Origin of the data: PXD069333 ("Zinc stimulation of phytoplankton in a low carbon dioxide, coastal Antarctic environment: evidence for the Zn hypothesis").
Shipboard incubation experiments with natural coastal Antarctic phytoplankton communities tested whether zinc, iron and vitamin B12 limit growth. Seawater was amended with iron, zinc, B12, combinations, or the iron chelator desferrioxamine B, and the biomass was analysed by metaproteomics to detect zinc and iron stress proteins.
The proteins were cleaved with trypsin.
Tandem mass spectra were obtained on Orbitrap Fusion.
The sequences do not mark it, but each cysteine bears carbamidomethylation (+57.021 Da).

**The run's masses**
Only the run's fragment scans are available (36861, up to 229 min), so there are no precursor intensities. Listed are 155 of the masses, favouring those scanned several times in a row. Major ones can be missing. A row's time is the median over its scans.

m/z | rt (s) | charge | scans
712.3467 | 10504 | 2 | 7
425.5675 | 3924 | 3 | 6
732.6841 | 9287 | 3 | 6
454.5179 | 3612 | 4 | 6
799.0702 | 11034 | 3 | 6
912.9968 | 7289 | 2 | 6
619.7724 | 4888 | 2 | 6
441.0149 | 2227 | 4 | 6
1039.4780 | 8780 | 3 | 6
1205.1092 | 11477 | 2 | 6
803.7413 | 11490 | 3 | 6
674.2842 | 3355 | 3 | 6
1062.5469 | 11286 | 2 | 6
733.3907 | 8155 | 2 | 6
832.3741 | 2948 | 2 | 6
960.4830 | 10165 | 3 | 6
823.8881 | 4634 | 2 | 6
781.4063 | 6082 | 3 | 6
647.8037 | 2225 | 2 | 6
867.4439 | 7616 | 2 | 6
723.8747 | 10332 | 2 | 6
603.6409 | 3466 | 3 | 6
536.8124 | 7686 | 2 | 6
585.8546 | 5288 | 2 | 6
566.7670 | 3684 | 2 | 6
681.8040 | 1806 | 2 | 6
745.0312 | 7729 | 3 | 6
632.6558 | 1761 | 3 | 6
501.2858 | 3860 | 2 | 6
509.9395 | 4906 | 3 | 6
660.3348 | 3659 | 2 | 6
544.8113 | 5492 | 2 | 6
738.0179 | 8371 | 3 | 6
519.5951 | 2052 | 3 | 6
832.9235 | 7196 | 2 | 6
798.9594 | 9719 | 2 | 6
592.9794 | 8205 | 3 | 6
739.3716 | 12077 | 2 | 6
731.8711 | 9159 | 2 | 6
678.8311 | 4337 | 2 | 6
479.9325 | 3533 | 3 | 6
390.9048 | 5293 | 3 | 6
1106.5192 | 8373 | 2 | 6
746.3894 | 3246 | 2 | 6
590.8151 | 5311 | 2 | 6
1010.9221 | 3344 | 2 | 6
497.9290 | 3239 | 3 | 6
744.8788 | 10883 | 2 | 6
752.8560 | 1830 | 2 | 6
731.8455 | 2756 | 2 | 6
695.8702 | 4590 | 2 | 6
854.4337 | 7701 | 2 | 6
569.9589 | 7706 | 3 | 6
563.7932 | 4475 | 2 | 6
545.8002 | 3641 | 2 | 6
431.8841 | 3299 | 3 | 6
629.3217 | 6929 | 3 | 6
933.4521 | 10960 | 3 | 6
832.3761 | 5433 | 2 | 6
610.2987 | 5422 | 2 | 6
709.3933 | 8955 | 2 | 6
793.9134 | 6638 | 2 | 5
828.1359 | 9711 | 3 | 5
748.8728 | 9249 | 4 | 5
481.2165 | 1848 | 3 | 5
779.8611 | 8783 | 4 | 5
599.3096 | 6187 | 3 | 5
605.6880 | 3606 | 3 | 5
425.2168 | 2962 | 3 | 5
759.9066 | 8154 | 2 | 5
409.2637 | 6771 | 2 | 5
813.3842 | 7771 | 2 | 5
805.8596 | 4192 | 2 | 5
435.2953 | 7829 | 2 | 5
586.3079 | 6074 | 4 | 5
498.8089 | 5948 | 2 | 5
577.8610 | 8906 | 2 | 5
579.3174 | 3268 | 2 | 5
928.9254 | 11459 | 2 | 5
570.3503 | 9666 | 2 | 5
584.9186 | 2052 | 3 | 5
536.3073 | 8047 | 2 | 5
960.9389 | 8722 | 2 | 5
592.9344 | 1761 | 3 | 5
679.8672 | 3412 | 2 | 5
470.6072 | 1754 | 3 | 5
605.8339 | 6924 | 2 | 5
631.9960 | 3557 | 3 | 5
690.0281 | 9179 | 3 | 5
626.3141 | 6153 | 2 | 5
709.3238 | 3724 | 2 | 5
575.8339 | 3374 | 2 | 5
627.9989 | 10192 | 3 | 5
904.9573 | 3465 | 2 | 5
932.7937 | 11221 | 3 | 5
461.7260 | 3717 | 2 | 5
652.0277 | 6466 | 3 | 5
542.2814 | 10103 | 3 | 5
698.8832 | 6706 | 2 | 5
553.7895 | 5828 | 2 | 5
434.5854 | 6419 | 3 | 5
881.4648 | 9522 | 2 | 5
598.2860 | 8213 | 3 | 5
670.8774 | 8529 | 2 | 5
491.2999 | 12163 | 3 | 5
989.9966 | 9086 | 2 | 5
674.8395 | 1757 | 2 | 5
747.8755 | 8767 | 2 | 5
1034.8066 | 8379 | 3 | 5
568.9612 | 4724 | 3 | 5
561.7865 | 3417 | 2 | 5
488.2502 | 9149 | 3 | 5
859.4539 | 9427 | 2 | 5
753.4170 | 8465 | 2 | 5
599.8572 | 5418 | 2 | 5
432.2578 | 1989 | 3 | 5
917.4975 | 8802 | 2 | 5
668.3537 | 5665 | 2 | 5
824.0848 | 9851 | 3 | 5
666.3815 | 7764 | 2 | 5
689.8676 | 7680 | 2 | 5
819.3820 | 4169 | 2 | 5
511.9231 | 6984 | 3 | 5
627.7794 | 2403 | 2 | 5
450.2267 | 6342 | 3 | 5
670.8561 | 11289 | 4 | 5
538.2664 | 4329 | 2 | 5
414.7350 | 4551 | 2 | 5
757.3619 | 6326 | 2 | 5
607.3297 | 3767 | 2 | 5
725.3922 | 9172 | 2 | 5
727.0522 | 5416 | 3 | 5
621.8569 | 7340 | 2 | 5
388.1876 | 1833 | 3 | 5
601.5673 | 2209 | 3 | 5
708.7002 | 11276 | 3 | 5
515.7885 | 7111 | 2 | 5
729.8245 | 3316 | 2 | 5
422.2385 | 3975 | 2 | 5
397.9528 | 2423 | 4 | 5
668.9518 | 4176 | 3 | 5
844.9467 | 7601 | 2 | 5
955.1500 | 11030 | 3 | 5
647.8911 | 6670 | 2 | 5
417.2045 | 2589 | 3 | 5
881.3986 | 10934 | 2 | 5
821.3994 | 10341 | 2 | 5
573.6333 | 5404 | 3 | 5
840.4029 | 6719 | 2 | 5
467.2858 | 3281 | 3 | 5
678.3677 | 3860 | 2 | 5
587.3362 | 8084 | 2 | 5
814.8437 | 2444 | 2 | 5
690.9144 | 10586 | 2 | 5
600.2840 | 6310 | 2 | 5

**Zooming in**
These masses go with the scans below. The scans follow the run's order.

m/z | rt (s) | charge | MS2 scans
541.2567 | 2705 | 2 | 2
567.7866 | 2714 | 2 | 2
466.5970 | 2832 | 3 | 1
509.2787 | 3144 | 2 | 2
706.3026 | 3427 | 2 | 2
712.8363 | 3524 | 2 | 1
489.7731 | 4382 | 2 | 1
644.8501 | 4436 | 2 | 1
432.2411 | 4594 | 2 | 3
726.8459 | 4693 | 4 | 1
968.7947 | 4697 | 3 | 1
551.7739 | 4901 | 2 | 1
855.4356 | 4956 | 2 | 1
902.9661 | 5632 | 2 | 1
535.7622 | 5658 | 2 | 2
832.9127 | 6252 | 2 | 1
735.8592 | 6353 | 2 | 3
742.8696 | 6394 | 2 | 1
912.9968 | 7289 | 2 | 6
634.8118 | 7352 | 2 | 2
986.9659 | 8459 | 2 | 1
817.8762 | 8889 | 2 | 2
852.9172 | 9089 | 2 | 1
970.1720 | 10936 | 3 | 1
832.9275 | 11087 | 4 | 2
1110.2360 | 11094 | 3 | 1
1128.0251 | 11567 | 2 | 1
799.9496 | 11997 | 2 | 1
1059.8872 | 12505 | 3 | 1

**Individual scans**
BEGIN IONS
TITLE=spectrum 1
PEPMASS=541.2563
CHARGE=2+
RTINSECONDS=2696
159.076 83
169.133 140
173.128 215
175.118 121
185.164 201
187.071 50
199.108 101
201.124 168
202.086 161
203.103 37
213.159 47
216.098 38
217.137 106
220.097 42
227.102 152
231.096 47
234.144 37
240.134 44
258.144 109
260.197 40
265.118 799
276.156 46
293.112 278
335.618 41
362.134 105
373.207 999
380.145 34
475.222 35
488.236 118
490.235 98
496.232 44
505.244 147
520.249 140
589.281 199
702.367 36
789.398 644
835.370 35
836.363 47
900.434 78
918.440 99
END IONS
Matched peaks: -
Match: none found

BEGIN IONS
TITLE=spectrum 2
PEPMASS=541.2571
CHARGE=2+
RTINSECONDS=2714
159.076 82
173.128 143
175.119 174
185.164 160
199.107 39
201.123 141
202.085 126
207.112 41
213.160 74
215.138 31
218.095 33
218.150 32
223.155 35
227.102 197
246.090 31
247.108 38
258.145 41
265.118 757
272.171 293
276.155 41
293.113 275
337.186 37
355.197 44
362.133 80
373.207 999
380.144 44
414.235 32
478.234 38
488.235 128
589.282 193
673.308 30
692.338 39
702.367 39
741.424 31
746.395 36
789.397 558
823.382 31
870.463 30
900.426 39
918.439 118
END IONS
Matched peaks: -
Match: no confident match

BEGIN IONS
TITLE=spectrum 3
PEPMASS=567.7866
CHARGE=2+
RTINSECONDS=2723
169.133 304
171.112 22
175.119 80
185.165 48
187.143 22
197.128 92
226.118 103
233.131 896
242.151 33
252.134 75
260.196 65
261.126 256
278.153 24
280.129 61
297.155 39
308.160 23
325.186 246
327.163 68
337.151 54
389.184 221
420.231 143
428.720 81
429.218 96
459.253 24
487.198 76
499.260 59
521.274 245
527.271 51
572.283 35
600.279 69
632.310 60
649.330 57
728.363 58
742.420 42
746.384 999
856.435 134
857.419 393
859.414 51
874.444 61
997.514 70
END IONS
Matched peaks:
ion	m/z
y6	746.384
a2	233.131
y7-17	857.419
b2	261.126
b3-64	325.186
y4	521.274
b3	389.184
y3	420.231
y7-18	856.435
internal QP	226.118
b2-64	197.128
y7-18^2	428.720
internal PQTC	487.198
y4-18^2	252.134
internal PQTCL	600.279
internal PQT	327.163
y2	260.196
y7	874.444
y5-17	632.310
y5	649.330
internal IQ	242.151
Match: M[+15.9949]IQPQTCLK (0.99)

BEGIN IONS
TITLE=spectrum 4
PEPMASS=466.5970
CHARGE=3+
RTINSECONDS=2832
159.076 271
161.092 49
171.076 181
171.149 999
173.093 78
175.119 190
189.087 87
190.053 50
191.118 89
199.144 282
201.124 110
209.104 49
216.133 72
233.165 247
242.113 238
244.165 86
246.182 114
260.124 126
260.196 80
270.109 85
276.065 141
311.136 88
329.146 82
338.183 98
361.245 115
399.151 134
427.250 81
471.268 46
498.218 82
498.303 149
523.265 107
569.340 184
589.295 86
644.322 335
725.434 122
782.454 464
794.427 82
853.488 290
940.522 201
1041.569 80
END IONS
Matched peaks: -
Match: unassigned

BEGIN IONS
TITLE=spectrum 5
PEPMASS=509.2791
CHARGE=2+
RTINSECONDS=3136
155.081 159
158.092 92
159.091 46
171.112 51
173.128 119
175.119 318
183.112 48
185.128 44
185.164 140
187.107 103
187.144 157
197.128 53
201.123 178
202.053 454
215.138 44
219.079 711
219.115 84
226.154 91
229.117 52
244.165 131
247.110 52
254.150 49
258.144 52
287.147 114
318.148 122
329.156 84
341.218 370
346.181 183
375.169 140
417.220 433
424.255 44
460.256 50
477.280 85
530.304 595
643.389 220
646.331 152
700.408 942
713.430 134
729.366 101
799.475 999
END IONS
Matched peaks:
ion	m/z
y9	799.475
y8	700.408
b2	219.079
y6	530.304
y5	417.220
y1	175.119
y7	643.389
y4	346.181
b2-64	155.081
b4	375.169
b3	318.148
y1-17	158.092
prec-64^2	477.280
y4-17	329.156
internal M[+15.9949]V-28	219.115
internal M[+15.9949]V	247.110
internal GI	171.112
b3-64	254.150
internal IA	185.128
b5-64	424.255
Match: AM[+15.9949]VGIIAGGGR (0.75)

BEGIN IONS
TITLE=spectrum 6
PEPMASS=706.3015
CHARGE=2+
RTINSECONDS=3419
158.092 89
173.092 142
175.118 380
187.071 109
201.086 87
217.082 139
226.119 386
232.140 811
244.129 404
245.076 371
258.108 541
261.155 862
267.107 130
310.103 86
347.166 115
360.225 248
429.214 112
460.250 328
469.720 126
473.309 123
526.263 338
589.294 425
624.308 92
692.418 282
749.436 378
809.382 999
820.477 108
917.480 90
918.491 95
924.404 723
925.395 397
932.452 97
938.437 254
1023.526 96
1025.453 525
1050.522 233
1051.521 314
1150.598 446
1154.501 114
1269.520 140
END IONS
Matched peaks:
ion	m/z
y7	809.382
y2	232.140
y8	924.404
b3	258.108
y9	1025.453
y5	589.294
y1	175.118
internal DE	245.076
y4	460.250
y11	1269.520
internal TD	217.082
y3	347.166
y10	1154.501
internal AD	187.071
y1-17	158.092
Match: AADETDGYELDGR (0.99)

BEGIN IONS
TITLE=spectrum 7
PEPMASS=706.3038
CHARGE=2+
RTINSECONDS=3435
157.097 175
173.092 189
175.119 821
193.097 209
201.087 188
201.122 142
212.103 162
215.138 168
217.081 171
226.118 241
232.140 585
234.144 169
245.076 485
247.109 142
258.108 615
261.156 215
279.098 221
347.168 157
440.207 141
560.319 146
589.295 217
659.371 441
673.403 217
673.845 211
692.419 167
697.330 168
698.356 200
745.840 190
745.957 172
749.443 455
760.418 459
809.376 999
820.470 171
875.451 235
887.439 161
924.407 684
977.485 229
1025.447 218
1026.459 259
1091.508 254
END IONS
The same precursor as scan 6 and at about the same time. Recurring here: that scan's b3, y1, y2, y3, y5, y7, y8 and y9.
Matched peaks:
ion	m/z
y7	809.376
y1	175.119
y8	924.407
b3	258.108
y2	232.140
y9+i	1026.459
y9	1025.447
y5	589.295
y3	347.168
Match: AADETDGYELDGR (0.99)

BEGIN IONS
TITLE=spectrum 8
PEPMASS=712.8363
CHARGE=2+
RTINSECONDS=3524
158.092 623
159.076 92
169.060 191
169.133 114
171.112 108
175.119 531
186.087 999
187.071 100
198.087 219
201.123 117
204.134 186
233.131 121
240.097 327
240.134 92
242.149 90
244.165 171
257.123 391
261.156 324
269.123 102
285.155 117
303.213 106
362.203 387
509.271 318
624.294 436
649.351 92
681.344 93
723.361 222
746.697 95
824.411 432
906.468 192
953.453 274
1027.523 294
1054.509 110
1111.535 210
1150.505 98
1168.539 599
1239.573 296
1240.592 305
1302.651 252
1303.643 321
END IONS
Matched peaks:
ion	m/z
b2	186.087
a2	158.092
y12	1168.539
y6	624.294
y8	824.411
b3	257.123
y4	362.203
b3-17	240.097
y3	261.156
y5	509.271
y13	1239.573
y9	953.453
y7	723.361
y11	1111.535
b2-17	169.060
y2	204.134
internal TV	201.123
y10	1054.509
internal GT	159.076
Match: NAAGGTETVDFTGGK (0.99)

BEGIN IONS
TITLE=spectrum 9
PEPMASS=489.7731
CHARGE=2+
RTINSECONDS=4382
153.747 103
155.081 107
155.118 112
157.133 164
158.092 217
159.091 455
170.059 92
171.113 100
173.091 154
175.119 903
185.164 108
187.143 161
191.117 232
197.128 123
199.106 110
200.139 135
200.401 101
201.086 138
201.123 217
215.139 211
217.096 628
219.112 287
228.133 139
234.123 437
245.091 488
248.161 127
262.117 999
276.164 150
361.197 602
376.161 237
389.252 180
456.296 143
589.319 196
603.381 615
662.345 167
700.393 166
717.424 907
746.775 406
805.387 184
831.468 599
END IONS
Matched peaks:
ion	m/z
b2	262.117
y6	717.424
y1	175.119
y5	603.381
y7	831.468
b2-17	245.091
a2	234.123
b3	376.161
y1-17	158.092
internal IT	215.139
y3	389.252
y6-17	700.393
internal IT-28	187.143
y2	276.164
internal NI	228.133
internal NI-28	200.139
internal IT-18	197.128
Match: FNNITLTR (0.99)

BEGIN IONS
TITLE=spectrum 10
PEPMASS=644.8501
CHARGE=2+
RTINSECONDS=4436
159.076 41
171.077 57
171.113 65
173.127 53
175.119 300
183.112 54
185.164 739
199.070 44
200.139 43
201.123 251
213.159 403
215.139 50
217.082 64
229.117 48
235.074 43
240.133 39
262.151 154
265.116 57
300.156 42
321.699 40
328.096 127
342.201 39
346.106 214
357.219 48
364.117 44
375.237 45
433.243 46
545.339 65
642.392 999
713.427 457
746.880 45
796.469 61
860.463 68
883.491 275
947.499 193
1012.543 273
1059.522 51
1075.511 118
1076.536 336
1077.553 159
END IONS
Matched peaks:
ion	m/z
y6	642.392
a2	185.164
y7	713.427
b2	213.159
y10	1076.536
y1	175.119
y10-64	1012.543
internal IS	201.123
internal ESM[+15.9949]-18	346.106
y9	947.499
y2	262.151
y8	860.463
internal GI	171.113
y5	545.339
internal ES	217.082
y8-64	796.469
internal IS-18	183.112
internal IS-28	173.127
y10-17	1059.522
internal VE	229.117
y7^2	357.219
y3	375.237
internal ES-18	199.070
internal ESM[+15.9949]	364.117
internal SM[+15.9949]	235.074
y6^2	321.699
b3	342.201
Match: LVESM[+15.9949]APGIISR (0.99)

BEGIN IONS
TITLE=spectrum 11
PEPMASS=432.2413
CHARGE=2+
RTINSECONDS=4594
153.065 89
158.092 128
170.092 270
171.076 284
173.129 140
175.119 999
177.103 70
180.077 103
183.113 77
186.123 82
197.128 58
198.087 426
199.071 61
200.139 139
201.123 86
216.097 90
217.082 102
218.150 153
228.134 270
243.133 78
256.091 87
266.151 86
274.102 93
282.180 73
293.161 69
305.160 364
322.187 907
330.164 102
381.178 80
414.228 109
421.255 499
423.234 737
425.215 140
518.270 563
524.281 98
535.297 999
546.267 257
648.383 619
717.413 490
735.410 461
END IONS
Matched peaks:
ion	m/z
y1	175.119
y4	535.297
y2	322.187
prec-18^2	423.234
y5	648.383
y4-17	518.270
y3	421.255
y6	735.410
b2-18	198.087
y2-17	305.160
internal LN	228.134
internal SL-28	173.129
b4-18	425.215
internal LN-28	200.139
y1-17	158.092
b5-18	524.281
b2	216.097
internal SL	201.123
internal SL-18	183.113
b2-17	199.071
Match: QSLNVFR (0.98)

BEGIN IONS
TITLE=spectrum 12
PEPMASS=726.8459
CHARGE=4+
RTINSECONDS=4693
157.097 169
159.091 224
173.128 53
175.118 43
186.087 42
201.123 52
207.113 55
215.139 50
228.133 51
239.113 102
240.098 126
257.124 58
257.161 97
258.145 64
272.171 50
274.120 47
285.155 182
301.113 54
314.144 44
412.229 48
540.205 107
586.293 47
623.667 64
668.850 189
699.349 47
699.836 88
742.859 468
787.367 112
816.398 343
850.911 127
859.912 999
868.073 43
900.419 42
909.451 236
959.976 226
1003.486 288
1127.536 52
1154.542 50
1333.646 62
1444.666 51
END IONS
Matched peaks:
ion	m/z
y16^2	859.912
y14^2	742.859
y15^2	816.398
y19^2	1003.486
y17^2	909.451
y18^2	959.976
immonium W	159.091
b3	285.155
b2	157.097
y16-18^2	850.911
a3	257.161
y2-17	258.145
internal QQ	257.124
internal GQD	301.113
internal TV-28	173.128
y11	1127.536
internal TV	201.123
internal VQ	228.133
y3	412.229
internal WS	274.120
y5	586.293
y13^2	699.349
internal QQG	314.144
internal QG	186.087
Match: GVQQGQDWSTVSFSNRPQSAASSSHQK (0.90)

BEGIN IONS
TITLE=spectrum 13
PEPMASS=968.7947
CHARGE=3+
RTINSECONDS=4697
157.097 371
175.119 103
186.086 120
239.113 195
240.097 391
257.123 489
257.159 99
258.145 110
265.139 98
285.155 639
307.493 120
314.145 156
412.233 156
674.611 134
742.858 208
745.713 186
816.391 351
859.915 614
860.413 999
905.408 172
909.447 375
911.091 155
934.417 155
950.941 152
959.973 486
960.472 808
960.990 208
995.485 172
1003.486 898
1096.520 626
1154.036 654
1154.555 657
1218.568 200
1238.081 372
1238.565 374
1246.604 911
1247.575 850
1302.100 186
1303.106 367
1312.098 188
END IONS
Same neutral mass as scan 12, at another charge and at about the same time. Recurring here: that scan's b3, y3, y14^2, y15^2, y16^2, y17^2, y18^2 and y19^2.
Matched peaks:
ion	m/z
y16^2+i	860.413
y23^2	1246.604
y19^2	1003.486
y18^2+i	960.472
y21^2	1154.036
b3	285.155
y20^2	1096.520
y16^2	859.915
internal QQ	257.123
y18^2	959.973
y17^2	909.447
b24-17^2	1238.565
b24-18^2	1238.081
b2	157.097
y15^2	816.391
y14^2	742.858
y24-17^2	1302.100
y3	412.233
internal QQG	314.145
internal QG	186.086
y2-17	258.145
a3	257.159
Match: GVQQGQDWSTVSFSNRPQSAASSSHQK (0.90)

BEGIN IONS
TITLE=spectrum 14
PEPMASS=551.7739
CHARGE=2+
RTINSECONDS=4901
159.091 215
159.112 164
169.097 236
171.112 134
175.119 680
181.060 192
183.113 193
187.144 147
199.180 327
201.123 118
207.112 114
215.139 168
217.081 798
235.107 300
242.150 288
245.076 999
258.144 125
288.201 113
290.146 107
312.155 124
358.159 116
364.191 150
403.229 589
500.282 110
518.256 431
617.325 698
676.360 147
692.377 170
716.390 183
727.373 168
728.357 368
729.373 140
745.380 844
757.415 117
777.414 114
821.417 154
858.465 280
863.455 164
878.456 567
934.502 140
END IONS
Matched peaks:
ion	m/z
b2	245.076
y6	745.380
a2	217.081
y5	617.325
y1	175.119
y3	403.229
y4	518.256
y6-17	728.357
internal IQ	242.150
y7	858.465
y6-18	727.373
y6-18^2	364.191
b3	358.159
y2	290.146
Match: DEIQVDLDR (0.99)

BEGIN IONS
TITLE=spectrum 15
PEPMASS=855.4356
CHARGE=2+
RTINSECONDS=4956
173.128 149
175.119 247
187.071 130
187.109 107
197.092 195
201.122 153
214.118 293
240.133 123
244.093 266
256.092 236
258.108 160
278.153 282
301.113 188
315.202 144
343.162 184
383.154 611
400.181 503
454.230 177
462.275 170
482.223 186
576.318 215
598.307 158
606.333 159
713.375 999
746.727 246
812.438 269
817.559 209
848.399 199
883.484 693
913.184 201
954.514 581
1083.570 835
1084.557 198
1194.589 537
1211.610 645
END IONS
Matched peaks:
ion	m/z
y6	713.375
y10	1083.570
y8	883.484
y11	1211.610
b4-17	383.154
y9	954.514
y11-17	1194.589
b4	400.181
b2	214.118
y2	278.153
y7	812.438
internal NE	244.093
y5	576.318
b2-17	197.092
internal NEG	301.113
b5-17	482.223
b3	343.162
y4	462.275
internal QE	258.108
internal EG	187.071
Match: VNEGVQEAAVHNALMK (0.99)

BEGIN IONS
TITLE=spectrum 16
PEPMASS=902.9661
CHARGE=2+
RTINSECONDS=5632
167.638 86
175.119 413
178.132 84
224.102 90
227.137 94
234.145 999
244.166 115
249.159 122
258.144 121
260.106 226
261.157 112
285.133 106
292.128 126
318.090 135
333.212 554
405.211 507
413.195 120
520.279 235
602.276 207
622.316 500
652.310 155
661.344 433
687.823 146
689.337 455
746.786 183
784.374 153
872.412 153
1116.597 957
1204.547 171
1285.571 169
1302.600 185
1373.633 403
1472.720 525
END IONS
Matched peaks:
ion	m/z
y2	234.145
y11	1116.597
y3	333.212
b13	1472.720
b3	405.211
b5	689.337
a5	661.344
b12	1373.633
b10^2	602.276
b11	1302.600
b11-17	1285.571
internal YQ	292.128
a2	249.159
internal QFH	413.195
internal FH	285.133
Match: LYQFHPDSTNVAVVSK (0.90)

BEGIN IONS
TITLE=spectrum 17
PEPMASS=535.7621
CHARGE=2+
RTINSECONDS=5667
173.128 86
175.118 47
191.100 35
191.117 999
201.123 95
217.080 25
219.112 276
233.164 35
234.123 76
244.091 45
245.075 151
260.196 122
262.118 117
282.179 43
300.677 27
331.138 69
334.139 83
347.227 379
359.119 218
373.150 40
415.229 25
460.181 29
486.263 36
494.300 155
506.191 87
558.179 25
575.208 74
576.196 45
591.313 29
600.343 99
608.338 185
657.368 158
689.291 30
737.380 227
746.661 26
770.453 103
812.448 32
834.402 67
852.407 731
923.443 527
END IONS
Matched peaks:
ion	m/z
a2	191.117
y7	852.407
y8	923.443
y3	347.227
b2	219.112
y6	737.380
internal DEN	359.119
y5	608.338
y4	494.300
internal DE	245.075
y2	260.196
internal NF	262.118
internal SL	201.123
internal SL-28	173.128
b3	334.139
internal NF-28	234.123
y7-18	834.402
internal EN	244.091
y5-17	591.313
internal DE-28	217.080
Match: FADENFSLK (0.99)

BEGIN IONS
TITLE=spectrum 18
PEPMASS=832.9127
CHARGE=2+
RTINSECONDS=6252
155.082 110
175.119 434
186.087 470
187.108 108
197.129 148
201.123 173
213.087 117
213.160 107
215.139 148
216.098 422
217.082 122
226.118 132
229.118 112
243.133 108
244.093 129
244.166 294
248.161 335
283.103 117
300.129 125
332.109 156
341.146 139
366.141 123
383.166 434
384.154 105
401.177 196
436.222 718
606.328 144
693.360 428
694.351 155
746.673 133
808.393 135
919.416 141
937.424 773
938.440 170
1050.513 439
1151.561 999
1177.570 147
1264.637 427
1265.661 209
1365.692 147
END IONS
Matched peaks:
ion	m/z
y11	1151.561
y9	937.424
y4	436.222
b2	186.087
y10	1050.513
b4-18	383.166
y7	693.360
y12	1264.637
internal NT	216.098
y2	248.161
b4	401.177
internal EDS	332.109
internal TL	215.139
internal TL-18	197.129
y13	1365.692
y6	606.328
y9-18	919.416
y8	808.393
b3	300.129
b3-17	283.103
internal IE	243.133
b4-17	384.154
Match: ANNTLTIEDSGIGMTK (0.99)

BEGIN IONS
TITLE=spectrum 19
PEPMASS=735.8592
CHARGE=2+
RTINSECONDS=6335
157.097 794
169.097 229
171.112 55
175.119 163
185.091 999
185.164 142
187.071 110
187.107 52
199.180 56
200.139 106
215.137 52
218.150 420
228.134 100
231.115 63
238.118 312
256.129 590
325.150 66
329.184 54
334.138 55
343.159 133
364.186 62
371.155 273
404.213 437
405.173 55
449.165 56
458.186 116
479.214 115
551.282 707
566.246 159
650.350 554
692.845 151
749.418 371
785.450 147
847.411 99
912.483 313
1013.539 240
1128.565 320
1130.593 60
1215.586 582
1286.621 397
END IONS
Matched peaks:
ion	m/z
b2	185.091
a2	157.097
y5	551.282
b3	256.129
y11	1215.586
y6	650.350
y4	404.213
y2	218.150
y12	1286.621
y7	749.418
y10	1128.565
y8	912.483
b3-18	238.118
internal PASD	371.155
internal PA	169.097
b4	343.159
b5	458.186
internal DTYV	479.214
internal GE	187.071
y2-18	200.139
a3	228.134
b4-18	325.150
internal TYV	364.186
internal FGEA	405.173
internal FGE	334.138
y3-18	329.184
Match: SPASDTYVVFGEAK (0.99)

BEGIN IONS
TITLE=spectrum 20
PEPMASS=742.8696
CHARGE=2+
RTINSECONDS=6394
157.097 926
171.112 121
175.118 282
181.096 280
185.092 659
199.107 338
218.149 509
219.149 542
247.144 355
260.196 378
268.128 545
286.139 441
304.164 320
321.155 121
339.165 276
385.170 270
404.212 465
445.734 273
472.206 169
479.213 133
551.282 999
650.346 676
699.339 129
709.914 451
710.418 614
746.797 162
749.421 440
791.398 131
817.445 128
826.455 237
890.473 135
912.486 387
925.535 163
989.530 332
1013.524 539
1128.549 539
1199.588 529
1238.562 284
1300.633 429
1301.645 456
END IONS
Matched peaks: -
Match: no peptide assigned

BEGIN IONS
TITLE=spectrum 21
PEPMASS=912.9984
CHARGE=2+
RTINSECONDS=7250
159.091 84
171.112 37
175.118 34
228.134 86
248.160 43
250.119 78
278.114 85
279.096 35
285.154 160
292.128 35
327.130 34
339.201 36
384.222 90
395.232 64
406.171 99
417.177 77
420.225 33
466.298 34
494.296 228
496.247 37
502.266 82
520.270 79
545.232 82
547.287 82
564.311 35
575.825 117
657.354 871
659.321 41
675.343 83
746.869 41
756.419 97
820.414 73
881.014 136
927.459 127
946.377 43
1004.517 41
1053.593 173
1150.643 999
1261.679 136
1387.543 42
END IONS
Matched peaks: -
Match: none found

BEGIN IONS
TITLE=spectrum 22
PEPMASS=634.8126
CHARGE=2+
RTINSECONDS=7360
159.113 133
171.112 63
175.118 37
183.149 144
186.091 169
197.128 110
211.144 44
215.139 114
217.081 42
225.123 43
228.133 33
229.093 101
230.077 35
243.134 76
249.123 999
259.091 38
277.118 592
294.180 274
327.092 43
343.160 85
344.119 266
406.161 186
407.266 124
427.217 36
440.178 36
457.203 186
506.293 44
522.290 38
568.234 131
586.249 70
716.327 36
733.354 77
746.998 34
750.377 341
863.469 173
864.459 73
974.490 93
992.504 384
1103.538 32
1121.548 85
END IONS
Matched peaks:
ion	m/z
a2	249.123
b2	277.118
y8	992.504
y6	750.377
y2	294.180
internal NND	344.119
b3	406.161
internal LNND	457.203
y7	863.469
y3	407.266
internal EL-28	215.139
internal NN	229.093
y8-18	974.490
internal NDL	343.160
y9	1121.548
y6-17	733.354
internal EL	243.134
internal EL-18	225.123
y4	522.290
internal EE	259.091
internal ND	230.077
internal LN	228.133
y9-18	1103.538
Match: FEELNNDLFK (0.99)

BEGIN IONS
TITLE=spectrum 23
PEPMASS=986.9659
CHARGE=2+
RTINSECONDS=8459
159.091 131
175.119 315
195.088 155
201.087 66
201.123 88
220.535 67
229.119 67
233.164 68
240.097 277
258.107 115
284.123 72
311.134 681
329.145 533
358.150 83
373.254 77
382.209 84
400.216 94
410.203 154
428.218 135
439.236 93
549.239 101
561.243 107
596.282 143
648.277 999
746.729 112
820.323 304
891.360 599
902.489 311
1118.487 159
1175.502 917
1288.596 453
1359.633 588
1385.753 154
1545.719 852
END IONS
Matched peaks:
ion	m/z
y5	648.277
y11	1175.502
y14	1545.719
b3-18	311.134
y8	891.360
y13	1359.633
b3	329.145
y12	1288.596
y1	175.119
y7	820.323
b2-18	240.097
y10	1118.487
b4-18	410.203
b5-18	596.282
b4	428.218
immonium W	159.091
b2	258.107
y4	561.243
a4	400.216
Match: EQAVWALGNIAGDSPECR (0.99)

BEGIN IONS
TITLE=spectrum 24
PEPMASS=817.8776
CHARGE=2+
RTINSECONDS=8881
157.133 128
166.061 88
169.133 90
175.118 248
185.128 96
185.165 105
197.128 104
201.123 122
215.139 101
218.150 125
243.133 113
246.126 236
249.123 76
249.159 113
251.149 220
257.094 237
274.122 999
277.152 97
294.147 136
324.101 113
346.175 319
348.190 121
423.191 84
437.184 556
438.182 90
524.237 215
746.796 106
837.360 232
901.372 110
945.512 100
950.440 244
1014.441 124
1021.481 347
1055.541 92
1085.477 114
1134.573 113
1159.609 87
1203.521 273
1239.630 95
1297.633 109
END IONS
Matched peaks:
ion	m/z
b2	274.122
b3	437.184
y9-64	1021.481
y8-64	950.440
a2	246.126
y7-64	837.360
y4	524.237
y2	294.147
y8	1014.441
internal YIA	348.190
y9	1085.477
y10-64	1134.573
y11-64	1297.633
Match: LCYIALDFDSE[+14.0157]M[+15.9949]K (0.55) / LCYIALD[+14.0157]FDSEM[+15.9949]K (0.10) / LCYIALDFD[+14.0157]SEM[+15.9949]K (0.10)

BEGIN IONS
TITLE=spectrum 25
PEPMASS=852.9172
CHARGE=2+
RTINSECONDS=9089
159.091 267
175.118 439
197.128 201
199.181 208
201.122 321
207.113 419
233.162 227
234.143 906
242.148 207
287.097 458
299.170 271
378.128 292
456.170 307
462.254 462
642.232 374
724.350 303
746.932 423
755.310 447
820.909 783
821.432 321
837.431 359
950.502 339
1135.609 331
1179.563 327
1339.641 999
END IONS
Matched peaks:
ion	m/z
y2	234.143
prec-64^2	820.909
y4	462.254
b3	287.097
b7	755.310
b6	642.232
y7	837.431
y6	724.350
internal FDD	378.128
Match: DNGM[+15.9949]HALIIFDDLSK (0.98)

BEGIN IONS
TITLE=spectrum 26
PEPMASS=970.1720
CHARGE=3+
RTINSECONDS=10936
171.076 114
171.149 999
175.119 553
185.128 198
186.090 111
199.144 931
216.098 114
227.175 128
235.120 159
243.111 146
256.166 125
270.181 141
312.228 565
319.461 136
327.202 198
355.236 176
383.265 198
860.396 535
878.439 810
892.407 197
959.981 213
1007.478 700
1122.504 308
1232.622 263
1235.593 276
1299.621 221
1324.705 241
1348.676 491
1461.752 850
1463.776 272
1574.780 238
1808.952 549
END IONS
Matched peaks:
ion	m/z
a2	171.149
b2	199.144
y12	1461.752
y7	878.439
y8	1007.478
b3	312.228
y1	175.119
y15	1808.952
y11	1348.676
y9	1122.504
y10	1235.593
internal IA	185.128
internal IAAA	327.202
b4	383.265
internal VIAA	355.236
internal PH	235.120
internal NQ	243.111
internal IL	227.175
internal IAA	256.166
internal TN	216.098
Match: VVIAAAM[+15.9949]WNQPHILILDEPTNYLDR (0.90)

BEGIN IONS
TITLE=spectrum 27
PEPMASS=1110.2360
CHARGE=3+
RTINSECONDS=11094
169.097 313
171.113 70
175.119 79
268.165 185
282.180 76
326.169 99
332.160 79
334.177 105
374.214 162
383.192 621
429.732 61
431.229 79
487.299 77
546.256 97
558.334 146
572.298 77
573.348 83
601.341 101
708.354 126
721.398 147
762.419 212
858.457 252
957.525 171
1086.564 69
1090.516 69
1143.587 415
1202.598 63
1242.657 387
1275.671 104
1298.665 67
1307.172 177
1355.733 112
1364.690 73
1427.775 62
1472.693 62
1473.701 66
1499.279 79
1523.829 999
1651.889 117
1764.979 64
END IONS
Matched peaks:
ion	m/z
y14	1523.829
internal PAVD	383.192
y10	1143.587
y11	1242.657
internal PA	169.097
y7	858.457
y14^2	762.419
internal PAV	268.165
y24^2	1307.172
y8	957.525
y3	374.214
y6	721.398
y5	558.334
y15	1651.889
y12	1355.733
b3	334.177
internal DPL	326.169
y1	175.119
b4	431.229
internal YPA	332.160
y4	487.299
y10^2	572.298
internal PAI	282.180
y25^2	1364.690
b2	171.113
y9	1086.564
y24-17^2	1298.665
y16	1764.979
y7^2	429.732
Match: GIYPAVDPLDSTSTM[+15.9949]LQPAIVGEVHYAIAQR (0.99)

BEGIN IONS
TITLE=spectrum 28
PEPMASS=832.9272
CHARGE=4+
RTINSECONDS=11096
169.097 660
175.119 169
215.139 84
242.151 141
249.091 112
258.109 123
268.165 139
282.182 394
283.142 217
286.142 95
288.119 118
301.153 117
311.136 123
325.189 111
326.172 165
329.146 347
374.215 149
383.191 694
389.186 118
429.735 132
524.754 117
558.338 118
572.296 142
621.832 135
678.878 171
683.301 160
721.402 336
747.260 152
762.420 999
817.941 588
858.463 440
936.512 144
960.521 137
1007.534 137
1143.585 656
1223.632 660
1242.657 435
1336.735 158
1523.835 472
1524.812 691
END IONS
Same neutral mass as scan 27, at another charge and at about the same time. Recurring here: scan 27's y6, y7, y7^2, y10, y10^2, y11, y14 and y14^2.
Matched peaks:
ion	m/z
y14^2	762.420
internal PAVD	383.191
internal PA	169.097
y10	1143.585
y15-17^2	817.941
y14	1523.835
y7	858.463
y11	1242.657
internal PAI	282.182
y6	721.402
y1	175.119
internal DPL	326.172
y3	374.215
y10^2	572.296
internal LQ	242.151
internal PAV	268.165
y11^2	621.832
y7^2	429.735
internal M[+15.9949]LQ	389.186
y5	558.338
internal TM[+15.9949]	249.091
internal AVD	286.142
Match: GIYPAVDPLDSTSTM[+15.9949]LQPAIVGEVHYAIAQR (0.90)

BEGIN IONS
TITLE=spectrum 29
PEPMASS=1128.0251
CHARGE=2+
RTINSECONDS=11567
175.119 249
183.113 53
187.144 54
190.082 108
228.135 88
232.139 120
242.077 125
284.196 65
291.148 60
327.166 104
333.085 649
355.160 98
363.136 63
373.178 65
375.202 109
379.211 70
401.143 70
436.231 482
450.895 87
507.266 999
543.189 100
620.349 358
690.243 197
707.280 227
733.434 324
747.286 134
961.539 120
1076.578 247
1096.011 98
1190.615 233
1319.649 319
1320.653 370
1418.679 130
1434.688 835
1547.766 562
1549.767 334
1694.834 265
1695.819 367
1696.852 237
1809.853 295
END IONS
Matched peaks:
ion	m/z
y5	507.266
y13	1434.688
b3	333.085
y14	1547.766
y4	436.231
y12+i	1320.653
y6	620.349
y7	733.434
y12	1319.649
y15	1694.834
y1	175.119
y10	1076.578
y11	1190.615
b6	707.280
y9	961.539
y2	232.139
internal LNF	375.202
b5-17	543.189
internal LN	228.135
y3	379.211
Match: DGCLNFIDENDEVLIAGFGR as its M+1 isotope (0.98)

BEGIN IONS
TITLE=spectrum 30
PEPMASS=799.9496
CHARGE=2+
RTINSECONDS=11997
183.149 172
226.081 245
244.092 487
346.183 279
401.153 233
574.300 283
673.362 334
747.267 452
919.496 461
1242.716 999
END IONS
Matched peaks:
ion	m/z
y11	1242.716
b2	244.092
y8	919.496
y6	673.362
y3	346.183
b2-18	226.081
Match: ENLPLLFVVIDNGR (0.90)

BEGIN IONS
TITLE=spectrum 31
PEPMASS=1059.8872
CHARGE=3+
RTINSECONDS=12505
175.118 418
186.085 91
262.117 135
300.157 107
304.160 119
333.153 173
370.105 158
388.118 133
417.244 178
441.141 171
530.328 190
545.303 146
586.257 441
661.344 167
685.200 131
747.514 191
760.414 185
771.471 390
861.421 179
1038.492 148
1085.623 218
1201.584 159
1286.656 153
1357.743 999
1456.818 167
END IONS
Matched peaks:
ion	m/z
y15	1357.743
y1	175.118
y7	771.471
y11	1085.623
y4	530.328
y3	417.244
internal QGF	333.153
y16	1456.818
internal FN	262.117
y2	304.160
b3	300.157
internal QG	186.085
Match: LADNCTGLQGFLVFNAVGGGTGSGLGALLLER (0.90)

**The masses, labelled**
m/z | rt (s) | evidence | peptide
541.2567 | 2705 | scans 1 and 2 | unlabelled
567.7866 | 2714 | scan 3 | M[+15.9949]IQPQTCLK
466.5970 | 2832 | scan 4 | unlabelled
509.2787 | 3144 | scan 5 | AM[+15.9949]VGIIAGGGR (uncertain)
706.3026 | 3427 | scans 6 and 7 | AADETDGYELDGR
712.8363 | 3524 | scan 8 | NAAGGTETVDFTGGK
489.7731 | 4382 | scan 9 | FNNITLTR
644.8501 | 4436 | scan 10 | LVESM[+15.9949]APGIISR
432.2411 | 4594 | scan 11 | QSLNVFR
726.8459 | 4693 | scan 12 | GVQQGQDWSTVSFSNRPQSAASSSHQK
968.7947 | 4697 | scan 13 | GVQQGQDWSTVSFSNRPQSAASSSHQK
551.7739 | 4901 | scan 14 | DEIQVDLDR
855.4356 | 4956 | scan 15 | VNEGVQEAAVHNALMK
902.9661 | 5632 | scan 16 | LYQFHPDSTNVAVVSK
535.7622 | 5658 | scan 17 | FADENFSLK
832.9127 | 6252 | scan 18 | ANNTLTIEDSGIGMTK
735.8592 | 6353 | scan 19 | SPASDTYVVFGEAK
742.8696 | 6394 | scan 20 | unlabelled
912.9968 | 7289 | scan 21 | unlabelled
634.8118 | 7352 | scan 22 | FEELNNDLFK
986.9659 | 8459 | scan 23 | EQAVWALGNIAGDSPECR
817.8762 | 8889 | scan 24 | LCYIALDFDSE[+14.0157]M[+15.9949]K (uncertain)
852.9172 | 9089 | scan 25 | DNGM[+15.9949]HALIIFDDLSK
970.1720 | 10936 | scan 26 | VVIAAAM[+15.9949]WNQPHILILDEPTNYLDR
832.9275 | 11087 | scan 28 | GIYPAVDPLDSTSTM[+15.9949]LQPAIVGEVHYAIAQR
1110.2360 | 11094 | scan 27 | GIYPAVDPLDSTSTM[+15.9949]LQPAIVGEVHYAIAQR
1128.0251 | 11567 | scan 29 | DGCLNFIDENDEVLIAGFGR as its M+1 isotope
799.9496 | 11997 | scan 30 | ENLPLLFVVIDNGR
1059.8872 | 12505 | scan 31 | LADNCTGLQGFLVFNAVGGGTGSGLGALLLER